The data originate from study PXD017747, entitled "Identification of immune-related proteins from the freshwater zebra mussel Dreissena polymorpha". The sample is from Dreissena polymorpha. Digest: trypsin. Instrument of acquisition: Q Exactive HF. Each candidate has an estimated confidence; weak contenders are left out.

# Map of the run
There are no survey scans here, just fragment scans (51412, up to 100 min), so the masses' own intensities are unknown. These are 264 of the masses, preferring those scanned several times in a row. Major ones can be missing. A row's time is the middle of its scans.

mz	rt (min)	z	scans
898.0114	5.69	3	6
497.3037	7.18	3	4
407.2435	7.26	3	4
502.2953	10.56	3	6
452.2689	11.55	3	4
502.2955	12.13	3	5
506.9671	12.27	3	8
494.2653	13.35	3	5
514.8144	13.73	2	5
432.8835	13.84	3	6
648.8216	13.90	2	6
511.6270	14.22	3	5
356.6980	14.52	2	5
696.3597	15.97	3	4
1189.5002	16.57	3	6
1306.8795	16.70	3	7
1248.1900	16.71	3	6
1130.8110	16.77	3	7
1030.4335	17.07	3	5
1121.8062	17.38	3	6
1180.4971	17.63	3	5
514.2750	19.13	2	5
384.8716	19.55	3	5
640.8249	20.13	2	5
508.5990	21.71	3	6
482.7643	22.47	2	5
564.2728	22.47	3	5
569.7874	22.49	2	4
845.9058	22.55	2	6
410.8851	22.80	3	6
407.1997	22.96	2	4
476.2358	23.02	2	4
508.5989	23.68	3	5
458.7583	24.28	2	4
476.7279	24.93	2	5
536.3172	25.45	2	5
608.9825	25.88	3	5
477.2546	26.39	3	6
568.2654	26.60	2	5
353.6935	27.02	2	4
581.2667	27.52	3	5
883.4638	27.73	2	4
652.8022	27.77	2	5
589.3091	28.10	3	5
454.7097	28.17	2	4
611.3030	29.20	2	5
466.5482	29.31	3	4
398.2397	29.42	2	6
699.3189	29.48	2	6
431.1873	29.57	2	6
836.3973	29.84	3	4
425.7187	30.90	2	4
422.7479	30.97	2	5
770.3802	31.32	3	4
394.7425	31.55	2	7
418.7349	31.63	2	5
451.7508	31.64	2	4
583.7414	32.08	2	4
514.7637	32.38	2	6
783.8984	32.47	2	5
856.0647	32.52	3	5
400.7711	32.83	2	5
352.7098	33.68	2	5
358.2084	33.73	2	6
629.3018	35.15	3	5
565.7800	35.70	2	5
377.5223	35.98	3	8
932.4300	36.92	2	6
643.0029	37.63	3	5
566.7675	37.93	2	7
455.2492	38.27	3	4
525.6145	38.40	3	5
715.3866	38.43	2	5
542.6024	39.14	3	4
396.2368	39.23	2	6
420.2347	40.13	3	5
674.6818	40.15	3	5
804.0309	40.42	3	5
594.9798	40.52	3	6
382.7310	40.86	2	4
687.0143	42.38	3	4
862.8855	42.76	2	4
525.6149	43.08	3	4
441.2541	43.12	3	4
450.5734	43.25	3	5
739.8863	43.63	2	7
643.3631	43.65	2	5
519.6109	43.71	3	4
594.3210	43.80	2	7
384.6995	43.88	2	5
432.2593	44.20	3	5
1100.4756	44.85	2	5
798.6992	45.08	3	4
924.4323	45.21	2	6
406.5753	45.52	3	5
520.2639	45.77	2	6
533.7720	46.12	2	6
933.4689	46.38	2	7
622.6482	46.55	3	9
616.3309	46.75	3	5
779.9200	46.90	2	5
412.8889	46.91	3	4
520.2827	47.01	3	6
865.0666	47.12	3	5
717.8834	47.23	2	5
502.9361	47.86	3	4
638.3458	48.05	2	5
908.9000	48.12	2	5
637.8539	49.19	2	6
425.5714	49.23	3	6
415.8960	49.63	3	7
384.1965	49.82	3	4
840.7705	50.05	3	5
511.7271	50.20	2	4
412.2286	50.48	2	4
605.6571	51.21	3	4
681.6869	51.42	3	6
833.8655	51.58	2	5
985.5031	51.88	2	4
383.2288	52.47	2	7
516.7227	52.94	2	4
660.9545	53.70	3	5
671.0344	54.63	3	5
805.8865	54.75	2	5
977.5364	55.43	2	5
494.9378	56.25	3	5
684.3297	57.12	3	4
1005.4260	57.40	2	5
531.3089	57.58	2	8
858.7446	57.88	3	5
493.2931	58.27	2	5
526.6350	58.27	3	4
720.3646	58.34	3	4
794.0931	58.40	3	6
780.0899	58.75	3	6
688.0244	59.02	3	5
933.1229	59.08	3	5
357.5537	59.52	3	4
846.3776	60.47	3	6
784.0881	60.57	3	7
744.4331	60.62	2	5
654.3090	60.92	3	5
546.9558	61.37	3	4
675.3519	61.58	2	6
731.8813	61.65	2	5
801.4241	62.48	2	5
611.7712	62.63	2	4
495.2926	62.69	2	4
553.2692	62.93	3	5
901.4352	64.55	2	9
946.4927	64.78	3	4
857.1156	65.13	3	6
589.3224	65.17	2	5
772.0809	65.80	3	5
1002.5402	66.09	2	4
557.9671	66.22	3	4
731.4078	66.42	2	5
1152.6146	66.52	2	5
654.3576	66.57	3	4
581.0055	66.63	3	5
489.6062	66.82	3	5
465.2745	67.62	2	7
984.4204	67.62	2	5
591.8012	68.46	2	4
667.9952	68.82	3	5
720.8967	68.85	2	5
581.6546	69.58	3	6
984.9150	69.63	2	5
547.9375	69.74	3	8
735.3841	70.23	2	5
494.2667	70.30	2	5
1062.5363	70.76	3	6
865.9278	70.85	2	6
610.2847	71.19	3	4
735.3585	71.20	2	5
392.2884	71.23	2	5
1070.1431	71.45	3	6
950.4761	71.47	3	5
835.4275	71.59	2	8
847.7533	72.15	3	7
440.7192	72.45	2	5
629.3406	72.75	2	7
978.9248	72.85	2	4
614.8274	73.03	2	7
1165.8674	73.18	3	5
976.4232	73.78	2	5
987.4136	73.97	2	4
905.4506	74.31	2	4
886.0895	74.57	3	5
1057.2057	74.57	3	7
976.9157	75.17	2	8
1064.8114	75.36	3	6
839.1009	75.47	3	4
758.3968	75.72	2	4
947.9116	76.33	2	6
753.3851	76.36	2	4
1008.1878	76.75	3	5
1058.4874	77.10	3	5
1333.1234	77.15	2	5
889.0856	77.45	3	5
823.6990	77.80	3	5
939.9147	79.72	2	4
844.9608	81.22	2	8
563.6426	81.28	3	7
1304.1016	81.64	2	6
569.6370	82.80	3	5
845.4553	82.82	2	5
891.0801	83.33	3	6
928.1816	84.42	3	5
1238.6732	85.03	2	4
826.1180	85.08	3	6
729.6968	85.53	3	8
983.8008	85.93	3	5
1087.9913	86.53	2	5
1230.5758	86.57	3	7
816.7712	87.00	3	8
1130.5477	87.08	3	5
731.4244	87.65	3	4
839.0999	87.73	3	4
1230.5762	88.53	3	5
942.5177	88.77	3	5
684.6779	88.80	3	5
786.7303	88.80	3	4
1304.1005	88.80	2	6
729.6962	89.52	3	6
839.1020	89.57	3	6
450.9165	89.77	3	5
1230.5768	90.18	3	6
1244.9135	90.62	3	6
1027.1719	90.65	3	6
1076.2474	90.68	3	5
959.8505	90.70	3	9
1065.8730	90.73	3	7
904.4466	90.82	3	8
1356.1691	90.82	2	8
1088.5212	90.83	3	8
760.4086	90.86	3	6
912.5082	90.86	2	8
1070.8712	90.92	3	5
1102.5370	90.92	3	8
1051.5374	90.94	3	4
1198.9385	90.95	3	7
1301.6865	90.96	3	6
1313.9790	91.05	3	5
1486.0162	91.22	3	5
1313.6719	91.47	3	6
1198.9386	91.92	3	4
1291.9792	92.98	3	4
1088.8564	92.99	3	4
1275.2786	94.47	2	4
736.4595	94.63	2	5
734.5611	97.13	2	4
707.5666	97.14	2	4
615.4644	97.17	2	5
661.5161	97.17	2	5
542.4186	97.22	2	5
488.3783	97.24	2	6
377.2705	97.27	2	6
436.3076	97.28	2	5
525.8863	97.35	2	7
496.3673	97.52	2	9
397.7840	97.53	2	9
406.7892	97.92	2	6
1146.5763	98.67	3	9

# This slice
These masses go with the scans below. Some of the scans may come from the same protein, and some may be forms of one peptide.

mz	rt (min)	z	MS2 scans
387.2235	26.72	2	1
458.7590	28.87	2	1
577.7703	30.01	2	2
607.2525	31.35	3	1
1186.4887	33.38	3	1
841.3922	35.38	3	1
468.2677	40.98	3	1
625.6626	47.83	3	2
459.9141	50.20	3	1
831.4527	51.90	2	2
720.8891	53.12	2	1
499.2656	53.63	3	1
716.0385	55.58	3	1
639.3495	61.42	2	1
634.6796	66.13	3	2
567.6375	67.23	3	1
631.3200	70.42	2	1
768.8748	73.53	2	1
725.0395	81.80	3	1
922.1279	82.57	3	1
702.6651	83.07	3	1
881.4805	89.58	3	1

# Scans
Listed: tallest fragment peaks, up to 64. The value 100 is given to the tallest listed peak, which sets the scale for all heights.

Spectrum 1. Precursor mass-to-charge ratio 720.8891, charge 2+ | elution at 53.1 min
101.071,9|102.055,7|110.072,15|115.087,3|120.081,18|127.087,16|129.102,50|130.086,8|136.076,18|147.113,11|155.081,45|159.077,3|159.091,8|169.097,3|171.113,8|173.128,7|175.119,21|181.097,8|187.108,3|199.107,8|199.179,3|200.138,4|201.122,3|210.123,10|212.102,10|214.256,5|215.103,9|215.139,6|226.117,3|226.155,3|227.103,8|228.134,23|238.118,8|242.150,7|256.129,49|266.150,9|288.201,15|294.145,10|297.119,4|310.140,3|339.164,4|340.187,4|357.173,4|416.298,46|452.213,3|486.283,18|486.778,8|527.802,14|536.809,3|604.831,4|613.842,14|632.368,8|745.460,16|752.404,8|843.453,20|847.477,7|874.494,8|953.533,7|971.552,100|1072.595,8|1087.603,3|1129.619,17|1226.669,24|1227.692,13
ID: [Acetyl]-ATPGTPELTDLRK (confident)
Fragment annotation:
y1 147.11
y3 416.30
y5 632.37
y6 745.46
y7 874.49
y8 971.55
y8++ 486.28
y9 1072.60
y9++ 536.81
y10 1129.62
y11 1226.67
y11++ 613.84
b2 215.10
y1-H2O 129.10
y1-NH3 130.09
y8-H2O 953.53
y9-H2O++ 527.80
y11-H2O++ 604.83
b3-H2O 294.15
b5-H2O 452.21
a2 187.11
int(PG-CO) 127.09
int(PG) 155.08
int(GT) 159.08
int(TP-CO) 171.11
int(TP-H2O) 181.10
int(TP) 199.11
int(LT) 215.14
int(PE) 227.10
int(TPG-H2O) 238.12
int(TPG) 256.13
int(PEL) 340.19
imm E 102.06

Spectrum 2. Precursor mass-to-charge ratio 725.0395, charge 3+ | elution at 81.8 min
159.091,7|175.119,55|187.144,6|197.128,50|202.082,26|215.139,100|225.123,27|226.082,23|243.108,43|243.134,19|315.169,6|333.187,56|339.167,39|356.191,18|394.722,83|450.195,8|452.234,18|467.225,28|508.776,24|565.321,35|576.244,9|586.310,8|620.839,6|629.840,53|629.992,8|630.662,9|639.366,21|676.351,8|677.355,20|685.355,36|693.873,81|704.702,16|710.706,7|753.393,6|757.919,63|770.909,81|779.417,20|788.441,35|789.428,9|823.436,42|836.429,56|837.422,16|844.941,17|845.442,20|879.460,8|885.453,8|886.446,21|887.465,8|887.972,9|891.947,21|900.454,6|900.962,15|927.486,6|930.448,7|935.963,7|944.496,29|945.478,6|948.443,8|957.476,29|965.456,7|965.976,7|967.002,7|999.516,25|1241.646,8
ID: EINQMK[Carbamyl]QEILDAIRDSAR (fairly confident)
Fragment annotation:
y1 175.12
y3 333.19
y7 788.44
y7++ 394.72
y8++ 452.23
y9++ 508.78
y10++ 565.32
y11++ 629.84
y12++ 693.87
y13++ 779.42
y14++ 844.94
b2 243.13
y5-H2O 586.31
y8-H2O 885.45
y9-NH3 999.52
y11-NH3 1241.65
y11-H2O++ 620.84
y12-NH3++ 685.36
y13-NH3++ 770.91
y14-NH3++ 836.43
y15-NH3++ 900.45
y16-NH3++ 957.48
b2-H2O 225.12
b3-H2O 339.17
b4-H2O 467.23
a2 215.14
int(NQ) 243.11
int(INQ) 356.19
y14++ isotope 845.44

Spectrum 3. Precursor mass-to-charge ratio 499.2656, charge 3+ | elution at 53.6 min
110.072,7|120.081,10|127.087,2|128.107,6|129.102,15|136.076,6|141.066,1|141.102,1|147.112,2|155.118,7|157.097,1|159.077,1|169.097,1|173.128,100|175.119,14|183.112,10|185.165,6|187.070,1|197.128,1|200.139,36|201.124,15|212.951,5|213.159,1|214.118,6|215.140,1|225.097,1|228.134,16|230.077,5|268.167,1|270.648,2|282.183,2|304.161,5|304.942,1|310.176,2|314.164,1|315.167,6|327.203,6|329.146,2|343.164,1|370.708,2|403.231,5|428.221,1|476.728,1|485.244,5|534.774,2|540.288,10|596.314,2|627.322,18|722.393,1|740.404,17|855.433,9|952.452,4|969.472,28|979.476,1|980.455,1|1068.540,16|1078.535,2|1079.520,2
ID: TVNLVNDLSHVER (confident)
Fragment annotation:
y1 175.12
y2 304.16
y3 403.23
y4 540.29
y4++ 270.65
y5 627.32
y5++ 314.16
y6 740.40
y6++ 370.71
y7 855.43
y7++ 428.22
y8 969.47
y8++ 485.24
y9 1068.54
y9++ 534.77
b2 201.12
b3 315.17
y6-H2O 722.39
y8-NH3 952.45
y8-NH3++ 476.73
b2-H2O 183.11
a2 173.13
int(LV-CO) 185.17
int(NL-CO) 200.14
int(LV) 213.16
int(VN) 214.12
int(SH) 225.10
int(NL) 228.13
int(ND) 230.08
int(VNL) 327.20
int(VND) 329.15
int(NDL) 343.16
imm H 110.07

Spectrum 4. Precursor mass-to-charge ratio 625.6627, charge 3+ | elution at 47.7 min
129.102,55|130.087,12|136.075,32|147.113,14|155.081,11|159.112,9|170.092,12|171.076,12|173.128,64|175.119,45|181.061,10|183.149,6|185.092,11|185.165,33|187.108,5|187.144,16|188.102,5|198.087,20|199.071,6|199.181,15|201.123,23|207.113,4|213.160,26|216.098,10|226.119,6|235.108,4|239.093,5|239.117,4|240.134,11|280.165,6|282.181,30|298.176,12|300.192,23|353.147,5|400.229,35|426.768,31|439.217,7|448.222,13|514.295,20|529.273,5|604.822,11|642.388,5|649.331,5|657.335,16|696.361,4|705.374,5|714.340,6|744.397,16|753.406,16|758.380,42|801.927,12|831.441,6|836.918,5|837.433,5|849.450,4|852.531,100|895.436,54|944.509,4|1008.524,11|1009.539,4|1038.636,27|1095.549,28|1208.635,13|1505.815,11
ID: QSGPPSLLSIHTQEPQR (confident)
Fragment annotation:
y1 175.12
y3 400.23
y4 529.27
y5 657.34
y6 758.38
y7 895.44
y7++ 448.22
y8 1008.52
y9 1095.55
y10 1208.64
y10++ 604.82
y13 1505.82
y13++ 753.41
y14++ 801.93
b2 216.10
y7-H2O++ 439.22
y12-NH3++ 696.36
y13-H2O++ 744.40
b2-H2O 198.09
b2-NH3 199.07
b4-NH3 353.15
b7-H2O 649.33
b9-H2O 849.45
a2 188.10
int(PSL-H2O) 280.17
int(PSL) 298.18

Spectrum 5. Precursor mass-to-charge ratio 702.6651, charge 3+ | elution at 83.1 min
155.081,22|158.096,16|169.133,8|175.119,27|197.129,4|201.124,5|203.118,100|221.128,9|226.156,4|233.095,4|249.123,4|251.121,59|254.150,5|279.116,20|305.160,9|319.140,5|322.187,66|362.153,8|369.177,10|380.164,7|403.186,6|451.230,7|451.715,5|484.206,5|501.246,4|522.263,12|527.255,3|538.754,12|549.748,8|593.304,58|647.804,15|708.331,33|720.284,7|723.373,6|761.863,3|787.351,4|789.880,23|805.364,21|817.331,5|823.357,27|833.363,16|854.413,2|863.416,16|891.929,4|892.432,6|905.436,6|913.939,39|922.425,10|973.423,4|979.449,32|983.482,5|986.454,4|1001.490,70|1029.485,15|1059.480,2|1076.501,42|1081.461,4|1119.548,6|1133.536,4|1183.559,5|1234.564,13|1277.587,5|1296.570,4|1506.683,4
ID: unassigned

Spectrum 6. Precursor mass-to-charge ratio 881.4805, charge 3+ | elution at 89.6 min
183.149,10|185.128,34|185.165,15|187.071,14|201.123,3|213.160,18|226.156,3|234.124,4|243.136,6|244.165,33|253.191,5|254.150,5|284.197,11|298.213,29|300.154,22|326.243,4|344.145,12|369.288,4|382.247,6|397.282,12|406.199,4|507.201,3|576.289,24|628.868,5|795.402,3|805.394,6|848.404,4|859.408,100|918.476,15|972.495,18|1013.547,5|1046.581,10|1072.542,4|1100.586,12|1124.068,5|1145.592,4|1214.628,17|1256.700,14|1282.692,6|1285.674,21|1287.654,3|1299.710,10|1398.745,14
ID: LAIVLEYVEDVLANKIPADNVMGR (fairly confident)
Fragment annotation:
y5 576.29
y8 859.41
y9 972.50
y10 1100.59
y11 1214.63
y12 1285.67
y13 1398.75
b2 185.13
b3 298.21
b4 397.28
b10 1145.59
a4 369.29
int(IV-CO) 185.17
int(AD) 187.07
int(IV) 213.16
int(LE) 243.14
int(AIV) 284.20
int(IVL) 326.24
int(VED) 344.15
int(LEY) 406.20

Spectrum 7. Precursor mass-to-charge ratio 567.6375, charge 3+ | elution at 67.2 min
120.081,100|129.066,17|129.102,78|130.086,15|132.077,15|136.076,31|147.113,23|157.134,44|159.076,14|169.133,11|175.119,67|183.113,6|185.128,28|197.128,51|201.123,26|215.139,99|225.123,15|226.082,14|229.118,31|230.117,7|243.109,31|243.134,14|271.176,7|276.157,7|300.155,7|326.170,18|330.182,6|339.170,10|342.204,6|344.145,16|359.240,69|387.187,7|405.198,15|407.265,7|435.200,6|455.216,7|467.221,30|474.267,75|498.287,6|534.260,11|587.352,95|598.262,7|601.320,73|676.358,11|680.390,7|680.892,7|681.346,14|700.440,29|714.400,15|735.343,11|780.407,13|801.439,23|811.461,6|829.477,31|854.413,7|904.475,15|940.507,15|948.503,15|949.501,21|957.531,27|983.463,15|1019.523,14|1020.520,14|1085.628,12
ID: EINQMKQEILDAIR (confident)
Fragment annotation:
y1 175.12
y3 359.24
y4 474.27
y5 587.35
y6 700.44
y7 829.48
y8 957.53
y9 1085.63
b2 243.13
y2-NH3 271.18
y6-NH3++ 342.20
y7-H2O 811.46
y8-NH3 940.51
b2-H2O 225.12
b3-H2O 339.17
b4-H2O 467.22
b5-H2O 598.26
b7-H2O 854.41
b8-H2O 983.46
a2 215.14
int(AI-CO) 157.13
int(AI) 185.13
int(LD-CO) 201.12
int(LD) 229.12
int(NQ) 243.11
int(LDA) 300.16

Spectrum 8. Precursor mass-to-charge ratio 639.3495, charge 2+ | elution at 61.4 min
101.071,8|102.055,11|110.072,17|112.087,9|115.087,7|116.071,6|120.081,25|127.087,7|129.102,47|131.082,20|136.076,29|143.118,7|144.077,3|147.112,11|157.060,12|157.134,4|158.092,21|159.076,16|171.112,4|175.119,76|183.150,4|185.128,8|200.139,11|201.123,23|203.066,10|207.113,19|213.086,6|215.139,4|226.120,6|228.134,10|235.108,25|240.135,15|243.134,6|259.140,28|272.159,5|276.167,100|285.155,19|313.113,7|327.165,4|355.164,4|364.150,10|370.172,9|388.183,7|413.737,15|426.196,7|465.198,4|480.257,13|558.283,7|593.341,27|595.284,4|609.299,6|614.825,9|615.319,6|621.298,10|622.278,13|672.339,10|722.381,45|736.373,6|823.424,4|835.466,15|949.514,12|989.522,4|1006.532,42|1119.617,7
ID: SALGNIEIAYAR (confident)
Fragment annotation:
y1 175.12
y4 480.26
y5 593.34
y6 722.38
y7 835.47
y8 949.51
y9 1006.53
y10 1119.62
b2 159.08
b3 272.16
y1-NH3 158.09
b5-NH3 426.20
a2 131.08
int(LGN) 285.16
imm E 102.06
imm R-NH3 112.09
imm Y 136.08

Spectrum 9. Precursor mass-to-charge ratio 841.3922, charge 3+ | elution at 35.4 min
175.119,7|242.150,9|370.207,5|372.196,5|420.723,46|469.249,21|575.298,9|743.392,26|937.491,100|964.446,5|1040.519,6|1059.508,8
ID: LQQMAGHSDDAGASSQPPPAPMATR at M+1 (fairly confident)
Fragment annotation:
y1 175.12
y5 575.30
y7 743.39
y7++ 372.20
y8++ 420.72
y9 937.49
y9++ 469.25
b2 242.15
b3 370.21

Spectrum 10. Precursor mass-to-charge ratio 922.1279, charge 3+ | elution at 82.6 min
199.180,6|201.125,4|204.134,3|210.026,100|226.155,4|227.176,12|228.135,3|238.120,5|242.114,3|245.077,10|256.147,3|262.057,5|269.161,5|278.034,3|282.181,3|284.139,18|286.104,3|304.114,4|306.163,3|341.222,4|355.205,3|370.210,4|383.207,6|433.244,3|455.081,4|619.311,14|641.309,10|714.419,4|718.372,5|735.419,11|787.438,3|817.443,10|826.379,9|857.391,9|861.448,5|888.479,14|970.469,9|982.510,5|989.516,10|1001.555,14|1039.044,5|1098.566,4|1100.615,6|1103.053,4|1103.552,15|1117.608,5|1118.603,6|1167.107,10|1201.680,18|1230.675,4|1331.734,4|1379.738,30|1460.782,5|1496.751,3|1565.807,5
ID: TSDEPSAISSSELETLKQEILAEMR (fairly confident)
Fragment annotation:
y2 306.16
y7 861.45
y8 989.52
y9 1117.61
y10 1230.68
y11 1331.73
y12 1460.78
y13++ 787.44
y17++ 982.51
y18++ 1039.04
b3 304.11
b3-H2O 286.10
y9 isotope 1118.60

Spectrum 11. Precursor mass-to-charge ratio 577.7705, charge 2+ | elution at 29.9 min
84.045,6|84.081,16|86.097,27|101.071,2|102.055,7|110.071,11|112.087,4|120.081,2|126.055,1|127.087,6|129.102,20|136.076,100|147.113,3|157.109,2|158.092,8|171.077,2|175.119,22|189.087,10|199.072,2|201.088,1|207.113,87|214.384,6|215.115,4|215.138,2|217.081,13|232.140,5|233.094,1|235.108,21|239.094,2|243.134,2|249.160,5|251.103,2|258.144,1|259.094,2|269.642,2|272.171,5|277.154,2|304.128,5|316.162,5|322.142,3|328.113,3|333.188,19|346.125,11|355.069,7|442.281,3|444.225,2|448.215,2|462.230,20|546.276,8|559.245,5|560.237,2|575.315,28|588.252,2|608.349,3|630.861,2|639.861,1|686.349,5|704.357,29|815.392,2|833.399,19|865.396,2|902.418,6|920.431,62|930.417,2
ID: AYSEEIETGR (confident)
Fragment annotation:
y1 175.12
y2 232.14
y3 333.19
y4 462.23
y5 575.32
y6 704.36
y7 833.40
y8 920.43
b2 235.11
b3 322.14
y1-H2O 157.11
y1-NH3 158.09
y2-NH3 215.12
y3-NH3 316.16
y4-H2O 444.23
y6-H2O 686.35
y7-H2O 815.39
y8-H2O 902.42
b3-H2O 304.13
a2 207.11
int(SE-CO) 189.09
int(SE-H2O) 199.07
int(EI-CO) 215.14
int(SE) 217.08
int(YS-H2O) 233.09
int(EI) 243.13
int(YS) 251.10
int(EE) 259.09
int(SEE-H2O) 328.11
int(SEE) 346.13
imm E-H2O 84.05
imm L/I 86.10
imm E 102.06
imm R-NH3 112.09
imm Y 136.08

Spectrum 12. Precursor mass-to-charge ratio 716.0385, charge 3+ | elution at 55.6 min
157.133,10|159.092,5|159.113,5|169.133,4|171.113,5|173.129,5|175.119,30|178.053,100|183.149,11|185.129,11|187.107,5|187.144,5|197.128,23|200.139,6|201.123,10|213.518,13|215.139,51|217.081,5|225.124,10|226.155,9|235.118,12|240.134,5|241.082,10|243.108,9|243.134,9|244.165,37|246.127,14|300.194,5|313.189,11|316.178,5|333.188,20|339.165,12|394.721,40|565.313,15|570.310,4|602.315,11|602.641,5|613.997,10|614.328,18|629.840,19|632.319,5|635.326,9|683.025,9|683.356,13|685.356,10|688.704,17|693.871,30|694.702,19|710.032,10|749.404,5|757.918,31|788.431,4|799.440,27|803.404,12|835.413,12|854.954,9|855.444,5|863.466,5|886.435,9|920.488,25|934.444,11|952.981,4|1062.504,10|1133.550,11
Relative to scan 2, the neutral mass is about 27.00 Da lighter. Shared peaks include scan 2's b2, y1, y3, y7, y7++, y11++ and y12++.
ID: EINQM[Oxidation]KQEILDAIRDSAR (fairly confident)
Fragment annotation:
y1 175.12
y3 333.19
y7 788.43
y7++ 394.72
y11++ 629.84
y12++ 693.87
y13++ 757.92
y16+++ 635.33
b2 243.13
y8-NH3 886.44
y12-NH3++ 685.36
y13-NH3++ 749.40
b2-H2O 225.12
b3-H2O 339.17
a2 215.14
precursor-CH4SO+++ 694.70
precursor-H2O+++ 710.03

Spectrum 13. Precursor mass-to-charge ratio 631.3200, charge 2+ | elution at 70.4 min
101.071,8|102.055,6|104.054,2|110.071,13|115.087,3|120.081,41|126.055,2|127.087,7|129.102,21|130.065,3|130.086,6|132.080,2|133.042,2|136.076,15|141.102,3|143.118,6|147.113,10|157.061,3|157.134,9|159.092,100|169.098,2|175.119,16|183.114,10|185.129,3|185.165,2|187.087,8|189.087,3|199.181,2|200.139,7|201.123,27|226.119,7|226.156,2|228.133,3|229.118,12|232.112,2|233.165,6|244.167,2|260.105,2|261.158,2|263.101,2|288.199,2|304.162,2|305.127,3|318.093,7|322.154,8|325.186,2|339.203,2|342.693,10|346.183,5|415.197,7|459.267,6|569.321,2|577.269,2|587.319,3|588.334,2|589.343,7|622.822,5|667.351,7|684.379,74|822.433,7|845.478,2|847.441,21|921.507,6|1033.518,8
ID: DLWYPQIGNR (confident)
Fragment annotation:
y1 175.12
y3 346.18
y4 459.27
y5 587.32
y6 684.38
y6++ 342.69
y7 847.44
y8 1033.52
b2 229.12
b3 415.20
y6-NH3 667.35
a2 201.12
int(PQ) 226.12
int(PQI) 339.20
imm Q 101.07
imm Y 136.08
imm W 159.09

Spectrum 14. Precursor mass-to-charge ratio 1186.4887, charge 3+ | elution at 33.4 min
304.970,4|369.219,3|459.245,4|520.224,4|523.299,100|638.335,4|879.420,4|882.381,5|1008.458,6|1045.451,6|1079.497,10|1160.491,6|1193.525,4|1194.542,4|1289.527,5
ID: LHAHYQEEANTDNNQQDEEEDYEDDPGPPR at M+2 (leaning)
Fragment annotation:
y3 369.22
y5 523.30
y6 638.34
y8 882.38
y9 1045.45
y10 1160.49
y11 1289.53
b4 459.25
b7 879.42
b8 1008.46
b9 1079.50
b10 1193.53

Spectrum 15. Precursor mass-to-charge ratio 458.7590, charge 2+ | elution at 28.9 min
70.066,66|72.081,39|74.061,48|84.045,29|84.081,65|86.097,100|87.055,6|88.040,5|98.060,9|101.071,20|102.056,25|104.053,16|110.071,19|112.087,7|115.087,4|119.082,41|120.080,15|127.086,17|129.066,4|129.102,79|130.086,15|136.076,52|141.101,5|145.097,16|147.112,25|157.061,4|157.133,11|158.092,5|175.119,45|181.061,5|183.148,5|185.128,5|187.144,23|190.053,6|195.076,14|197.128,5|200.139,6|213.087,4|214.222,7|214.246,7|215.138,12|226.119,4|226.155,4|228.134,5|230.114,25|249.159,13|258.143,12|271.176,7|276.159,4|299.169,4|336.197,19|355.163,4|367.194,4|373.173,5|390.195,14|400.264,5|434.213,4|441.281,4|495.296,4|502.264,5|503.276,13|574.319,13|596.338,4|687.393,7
ID: TQLALNEK (confident)
Fragment annotation:
y1 147.11
y2 276.16
y3 390.20
y4 503.28
y5 574.32
y6 687.39
b2 230.11
y1-H2O 129.10
y1-NH3 130.09
y2-H2O 258.14
y3-NH3 373.17
b2-NH3 213.09
a1 74.06
int(ALN) 299.17
imm E-H2O 84.05
imm K-NH3 84.08
imm L/I 86.10
imm N 87.06
imm Q 101.07
imm E 102.06

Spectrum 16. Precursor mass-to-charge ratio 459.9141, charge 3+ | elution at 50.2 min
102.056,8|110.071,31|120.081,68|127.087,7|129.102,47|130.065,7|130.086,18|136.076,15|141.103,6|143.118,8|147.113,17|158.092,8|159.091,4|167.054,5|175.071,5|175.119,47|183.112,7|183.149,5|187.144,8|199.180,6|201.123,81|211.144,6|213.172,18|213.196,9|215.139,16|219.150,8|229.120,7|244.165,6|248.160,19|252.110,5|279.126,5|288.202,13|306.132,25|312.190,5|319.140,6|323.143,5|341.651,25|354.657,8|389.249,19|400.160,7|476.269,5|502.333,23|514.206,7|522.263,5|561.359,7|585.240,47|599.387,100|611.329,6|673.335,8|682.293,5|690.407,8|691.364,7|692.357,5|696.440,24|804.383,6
ID: DFHNAPPPITLR (confident)
Fragment annotation:
y1 175.12
y2 288.20
y3 389.25
y4 502.33
y5 599.39
y6 696.44
b3 400.16
b4 514.21
b5 585.24
b6 682.29
b6++ 341.65
y1-NH3 158.09
int(PI-CO) 183.15
int(IT-CO) 187.14
int(PI) 211.14
int(IT) 215.14
int(HN) 252.11
int(PIT) 312.19
int(HNA) 323.14
imm H 110.07
imm F 120.08

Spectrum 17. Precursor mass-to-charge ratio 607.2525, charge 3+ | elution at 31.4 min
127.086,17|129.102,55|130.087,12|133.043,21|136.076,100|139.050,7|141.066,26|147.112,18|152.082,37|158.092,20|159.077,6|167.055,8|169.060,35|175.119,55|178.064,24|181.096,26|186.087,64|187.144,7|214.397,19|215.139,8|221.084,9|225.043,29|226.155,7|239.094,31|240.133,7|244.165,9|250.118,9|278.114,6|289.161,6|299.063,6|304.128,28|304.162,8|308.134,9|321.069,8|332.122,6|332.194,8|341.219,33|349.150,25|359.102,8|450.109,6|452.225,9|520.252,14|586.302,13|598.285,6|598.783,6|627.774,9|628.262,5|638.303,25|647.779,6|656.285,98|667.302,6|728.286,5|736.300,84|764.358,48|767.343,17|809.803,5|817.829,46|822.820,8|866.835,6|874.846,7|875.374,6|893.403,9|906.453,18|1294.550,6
ID: ANYC[Carbamidomethyl]GGC[Carbamidomethyl]NREWYNR (confident)
Fragment annotation:
y1 175.12
y2 289.16
y3 452.23
y4 638.30
y5 767.34
y9++ 627.77
y10++ 656.29
y11++ 736.30
y12++ 817.83
y13++ 874.85
b2 186.09
b3 349.15
b2-NH3 169.06
b3-NH3 332.12
a2 158.09
int(NY-CO) 250.12
int(NY) 278.11
imm C(cam) 133.04
imm Y 136.08

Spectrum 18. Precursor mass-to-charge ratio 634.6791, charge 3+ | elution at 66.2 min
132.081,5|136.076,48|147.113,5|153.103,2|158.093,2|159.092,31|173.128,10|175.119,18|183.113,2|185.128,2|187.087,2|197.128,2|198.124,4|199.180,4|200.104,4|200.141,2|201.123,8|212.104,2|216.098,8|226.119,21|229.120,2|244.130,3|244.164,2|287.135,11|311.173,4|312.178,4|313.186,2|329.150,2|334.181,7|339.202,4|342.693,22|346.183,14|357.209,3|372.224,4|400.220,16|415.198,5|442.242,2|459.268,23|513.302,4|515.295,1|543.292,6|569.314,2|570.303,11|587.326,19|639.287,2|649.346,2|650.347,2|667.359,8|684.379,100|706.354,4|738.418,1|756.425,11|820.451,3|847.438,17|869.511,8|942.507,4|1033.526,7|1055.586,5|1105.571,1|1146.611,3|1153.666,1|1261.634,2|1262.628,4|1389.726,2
Relative to scan 13, the neutral mass is about 640.39 Da heavier. Recurring here: that scan's y1, y3, y4, y5, y6, y6++, y7 and y8. Shifted by that mass: that scan's b2 to 869.51 (b8 here), b3 to 1055.59 (b9 here).
ID: ISQAIKDLWYPQIGNR (confident)
Fragment annotation:
y1 175.12
y3 346.18
y4 459.27
y5 587.33
y6 684.38
y6++ 342.69
y7 847.44
y8 1033.53
y9 1146.61
y10 1261.63
y11 1389.73
b2 201.12
b4 400.22
b5 513.30
b7 756.43
b8 869.51
b9 1055.59
y1-NH3 158.09
y4-NH3 442.24
y5-NH3 570.30
y6-NH3 667.36
y6-NH3++ 334.18
b2-H2O 183.11
b3-H2O 311.17
b7-H2O 738.42
b11-H2O++ 649.35
a2 173.13
a4 372.22
int(AI) 185.13
int(PQ-CO) 198.12
int(QA) 200.10
int(SQ) 216.10
int(PQ) 226.12
int(DL) 229.12
int(KD) 244.13
int(SQA) 287.14
int(QAI) 313.19
int(PQI) 339.20
int(DLW) 415.20
int(KDLW) 543.29
imm Y 136.08
imm W 159.09

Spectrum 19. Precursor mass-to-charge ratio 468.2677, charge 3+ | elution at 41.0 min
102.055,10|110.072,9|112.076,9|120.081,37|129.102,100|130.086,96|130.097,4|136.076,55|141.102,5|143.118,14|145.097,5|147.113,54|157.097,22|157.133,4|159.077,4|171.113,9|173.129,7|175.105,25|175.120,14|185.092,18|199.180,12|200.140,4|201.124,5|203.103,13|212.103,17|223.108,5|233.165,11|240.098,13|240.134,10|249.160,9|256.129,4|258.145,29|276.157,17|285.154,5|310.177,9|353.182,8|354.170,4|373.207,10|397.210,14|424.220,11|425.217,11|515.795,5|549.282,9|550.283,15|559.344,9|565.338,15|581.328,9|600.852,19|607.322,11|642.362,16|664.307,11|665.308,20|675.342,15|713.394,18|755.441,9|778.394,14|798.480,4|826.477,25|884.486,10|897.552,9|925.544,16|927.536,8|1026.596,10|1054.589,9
ID: TTAVTRVDALVEK (confident)
Fragment annotation:
y1 147.11
y2 276.16
y5 559.34
y9++ 515.80
y10++ 565.34
y11++ 600.85
b2 203.10
b4 373.21
y1-H2O 129.10
y1-NH3 130.09
y2-H2O 258.15
y7-H2O 755.44
y12-H2O++ 642.36
b2-H2O 185.09
b3-H2O 256.13
a2 175.11
imm E 102.06

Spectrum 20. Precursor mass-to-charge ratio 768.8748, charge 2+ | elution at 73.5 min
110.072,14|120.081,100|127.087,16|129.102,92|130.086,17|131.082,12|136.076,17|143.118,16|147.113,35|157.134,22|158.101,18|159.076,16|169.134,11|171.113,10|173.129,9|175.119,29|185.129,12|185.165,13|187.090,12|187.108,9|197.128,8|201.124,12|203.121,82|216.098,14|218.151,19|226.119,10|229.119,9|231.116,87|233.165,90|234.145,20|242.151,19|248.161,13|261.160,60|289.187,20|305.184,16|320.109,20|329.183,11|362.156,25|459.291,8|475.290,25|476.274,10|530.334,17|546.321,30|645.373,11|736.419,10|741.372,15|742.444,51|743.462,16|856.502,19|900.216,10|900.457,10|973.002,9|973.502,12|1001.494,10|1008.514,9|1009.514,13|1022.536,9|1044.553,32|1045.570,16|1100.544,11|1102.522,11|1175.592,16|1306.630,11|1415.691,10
ID: MVMMGMNPVAGLASK (confident)
Fragment annotation:
y1 147.11
y2 234.15
y3 305.18
y5 475.29
y6 546.32
y8 742.44
y9 856.50
y11 1044.55
y12 1175.59
y13 1306.63
b2 231.12
b3 362.16
y1-H2O 129.10
y1-NH3 130.09
a2 203.12
int(AGL) 242.15
int(MMG) 320.11
int(GLAS) 329.18

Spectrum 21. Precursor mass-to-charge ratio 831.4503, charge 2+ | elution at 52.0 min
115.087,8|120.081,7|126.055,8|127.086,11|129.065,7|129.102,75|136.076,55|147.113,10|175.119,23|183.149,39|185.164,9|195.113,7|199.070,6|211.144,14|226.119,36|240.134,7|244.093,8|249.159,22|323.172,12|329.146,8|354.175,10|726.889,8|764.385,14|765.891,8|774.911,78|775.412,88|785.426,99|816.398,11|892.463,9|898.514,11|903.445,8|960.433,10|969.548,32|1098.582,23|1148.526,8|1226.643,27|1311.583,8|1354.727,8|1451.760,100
ID: LPPQQEALPQLSQGR (confident)
Fragment annotation:
y1 175.12
y7 785.43
y8 898.51
y9 969.55
y10 1098.58
y11 1226.64
y13 1451.76
y14++ 774.91
b2 211.14
a2 183.15
int(PP) 195.11
int(PQ) 226.12
int(PPQ) 323.17
int(QEA) 329.15
int(PQQ) 354.18
y14++ isotope 775.41

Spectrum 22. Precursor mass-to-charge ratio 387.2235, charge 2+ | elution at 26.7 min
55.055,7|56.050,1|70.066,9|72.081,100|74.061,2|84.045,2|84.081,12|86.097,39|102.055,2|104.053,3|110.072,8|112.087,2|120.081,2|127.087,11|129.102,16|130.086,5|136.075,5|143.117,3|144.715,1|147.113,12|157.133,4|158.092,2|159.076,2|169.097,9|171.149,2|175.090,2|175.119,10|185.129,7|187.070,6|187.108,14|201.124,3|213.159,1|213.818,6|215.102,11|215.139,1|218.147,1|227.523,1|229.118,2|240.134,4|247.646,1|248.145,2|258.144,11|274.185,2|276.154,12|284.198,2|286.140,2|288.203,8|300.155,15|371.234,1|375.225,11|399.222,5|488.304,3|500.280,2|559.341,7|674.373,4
Compared with scan 19, the neutral mass is about 629.35 Da lighter. Recurring here: scan 19's y1, y2 and y5.
ID: VDALVEK (confident)
Fragment annotation:
y1 147.11
y2 276.15
y3 375.23
y4 488.30
y5 559.34
y6 674.37
b2 215.10
b3 286.14
b4 399.22
y1-H2O 129.10
y1-NH3 130.09
a2 187.11
a3 258.14
int(AL-CO) 157.13
int(DA-CO) 159.08
int(AL) 185.13
int(DA) 187.07
int(VE-CO) 201.12
int(LV) 213.16
int(VE) 229.12
int(ALV) 284.20
int(DAL) 300.16
imm V 72.08
imm E-H2O 84.05
imm K-NH3 84.08
imm L/I 86.10
imm E 102.06

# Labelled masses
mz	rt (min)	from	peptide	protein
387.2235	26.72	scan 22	VDALVEK	Cytochrome c oxidase subunit 4 (A0A9D4E7E2)
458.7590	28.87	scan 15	TQLALNEK	Eukaryotic translation initiation factor 3 subunit F (A0A9D4KHF3)
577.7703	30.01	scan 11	AYSEEIETGR	Cytochrome c oxidase subunit 4 (A0A9D4E7E2)
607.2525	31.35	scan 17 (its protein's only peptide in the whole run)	ANYC[Carbamidomethyl]GGC[Carbamidomethyl]NREWYNR	Uncharacterized protein (A0A9D4LK74) (rests on one peptide)
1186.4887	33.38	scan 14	LHAHYQEEANTDNNQQDEEEDYEDDPGPPR at M+2 (uncertain)	SAP domain-containing protein (A0A9D4L8W3), if the peptide is right
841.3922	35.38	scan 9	LQQMAGHSDDAGASSQPPPAPMATR at M+1	SAP domain-containing protein (A0A9D4L8W3)
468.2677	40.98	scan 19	TTAVTRVDALVEK	Cytochrome c oxidase subunit 4 (A0A9D4E7E2)
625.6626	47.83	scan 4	QSGPPSLLSIHTQEPQR	SAP domain-containing protein (A0A9D4L8W3)
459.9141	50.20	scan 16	DFHNAPPPITLR	BAT2 N-terminal domain-containing protein (A0A9D4IX15)
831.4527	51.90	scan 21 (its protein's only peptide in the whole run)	LPPQQEALPQLSQGR	Uncharacterized protein (A0A9D4HH28) (rests on one peptide)
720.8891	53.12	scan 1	[Acetyl]-ATPGTPELTDLRK	SAP domain-containing protein (A0A9D4L8W3)
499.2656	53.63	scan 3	TVNLVNDLSHVER	Eukaryotic translation initiation factor 3 subunit F (A0A9D4KHF3)
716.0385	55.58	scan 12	EINQM[Oxidation]KQEILDAIRDSAR	VASP tetramerisation domain-containing protein (A0A9D4KW75)
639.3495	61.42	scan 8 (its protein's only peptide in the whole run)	SALGNIEIAYAR	Uncharacterized protein (A0A9D4ICK6) (rests on one peptide)
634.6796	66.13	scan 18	ISQAIKDLWYPQIGNR	Cytochrome c oxidase subunit 4 (A0A9D4E7E2)
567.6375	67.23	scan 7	EINQMKQEILDAIR	VASP tetramerisation domain-containing protein (A0A9D4KW75)
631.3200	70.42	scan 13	DLWYPQIGNR	Cytochrome c oxidase subunit 4 (A0A9D4E7E2)
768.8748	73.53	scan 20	MVMMGMNPVAGLASK	Cytochrome c oxidase subunit 4 (A0A9D4E7E2)
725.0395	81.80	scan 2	EINQMK[Carbamyl]QEILDAIRDSAR	VASP tetramerisation domain-containing protein (A0A9D4KW75)
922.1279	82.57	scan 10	TSDEPSAISSSELETLKQEILAEMR	VASP tetramerisation domain-containing protein (A0A9D4KW75)
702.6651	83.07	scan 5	unknown	-
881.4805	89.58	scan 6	LAIVLEYVEDVLANKIPADNVMGR	Eukaryotic translation initiation factor 3 subunit F (A0A9D4KHF3)

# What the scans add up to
- Scans 1, 4 and 9: 3 peptides of SAP domain-containing protein (DPMN_095967, A0A9D4L8W3). These scans cover residues 2-14, 72-88 and 117-141 of its 1155 residues. Scan 14 may belong here too.
- Scans 2, 7, 10 and 12: 3 peptides of VASP tetramerisation domain-containing protein (DPMN_089141, A0A9D4KW75). These scans cover residues 50-74 and 76-93 of its 93 residues.
- Scans 3, 6 and 15: 3 peptides of Eukaryotic translation initiation factor 3 subunit F (DPMN_113388, A0A9D4KHF3). These scans cover residues 177-189, 198-221 and 261-268 of its 273 residues.
- Scans 11, 13, 18, 19, 20 and 22: 6 peptides of Cytochrome c oxidase subunit 4 (DPMN_175870, A0A9D4E7E2). These scans cover residues 26-38, 48-63, 169-178 and 182-196 of its 206 residues.